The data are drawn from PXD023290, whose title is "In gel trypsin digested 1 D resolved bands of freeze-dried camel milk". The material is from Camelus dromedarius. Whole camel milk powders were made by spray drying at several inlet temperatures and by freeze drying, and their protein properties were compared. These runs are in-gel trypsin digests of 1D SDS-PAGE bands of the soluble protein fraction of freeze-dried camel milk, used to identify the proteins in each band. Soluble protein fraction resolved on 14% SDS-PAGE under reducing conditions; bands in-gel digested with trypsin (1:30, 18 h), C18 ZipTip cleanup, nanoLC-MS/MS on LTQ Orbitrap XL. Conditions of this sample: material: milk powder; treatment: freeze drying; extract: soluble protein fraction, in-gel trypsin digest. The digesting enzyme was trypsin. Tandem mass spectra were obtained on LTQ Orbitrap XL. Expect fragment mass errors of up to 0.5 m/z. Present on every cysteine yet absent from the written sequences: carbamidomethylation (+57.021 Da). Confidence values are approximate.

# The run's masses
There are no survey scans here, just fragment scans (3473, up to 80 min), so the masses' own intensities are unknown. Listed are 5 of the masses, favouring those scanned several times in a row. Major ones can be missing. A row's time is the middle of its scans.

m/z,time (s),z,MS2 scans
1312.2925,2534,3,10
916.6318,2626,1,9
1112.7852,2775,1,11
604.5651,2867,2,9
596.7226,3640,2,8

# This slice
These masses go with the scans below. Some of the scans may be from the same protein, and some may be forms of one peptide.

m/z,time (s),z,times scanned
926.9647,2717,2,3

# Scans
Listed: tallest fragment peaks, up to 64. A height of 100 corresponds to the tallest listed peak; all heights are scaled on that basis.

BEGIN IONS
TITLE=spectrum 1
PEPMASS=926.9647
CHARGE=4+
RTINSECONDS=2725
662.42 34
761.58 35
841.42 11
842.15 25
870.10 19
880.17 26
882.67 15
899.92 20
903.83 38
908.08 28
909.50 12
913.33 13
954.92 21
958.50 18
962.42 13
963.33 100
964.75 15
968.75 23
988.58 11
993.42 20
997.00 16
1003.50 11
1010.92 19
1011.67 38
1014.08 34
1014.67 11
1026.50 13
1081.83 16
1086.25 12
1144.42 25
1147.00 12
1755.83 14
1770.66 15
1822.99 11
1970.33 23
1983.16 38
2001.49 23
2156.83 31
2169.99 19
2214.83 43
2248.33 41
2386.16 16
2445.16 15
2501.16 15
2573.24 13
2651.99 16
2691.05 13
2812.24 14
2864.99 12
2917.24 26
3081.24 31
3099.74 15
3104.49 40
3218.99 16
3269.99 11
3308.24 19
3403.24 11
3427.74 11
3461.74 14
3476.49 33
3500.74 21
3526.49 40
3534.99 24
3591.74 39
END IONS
What it could be: no peptide assigned

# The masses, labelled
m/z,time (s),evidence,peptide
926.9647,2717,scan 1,unknown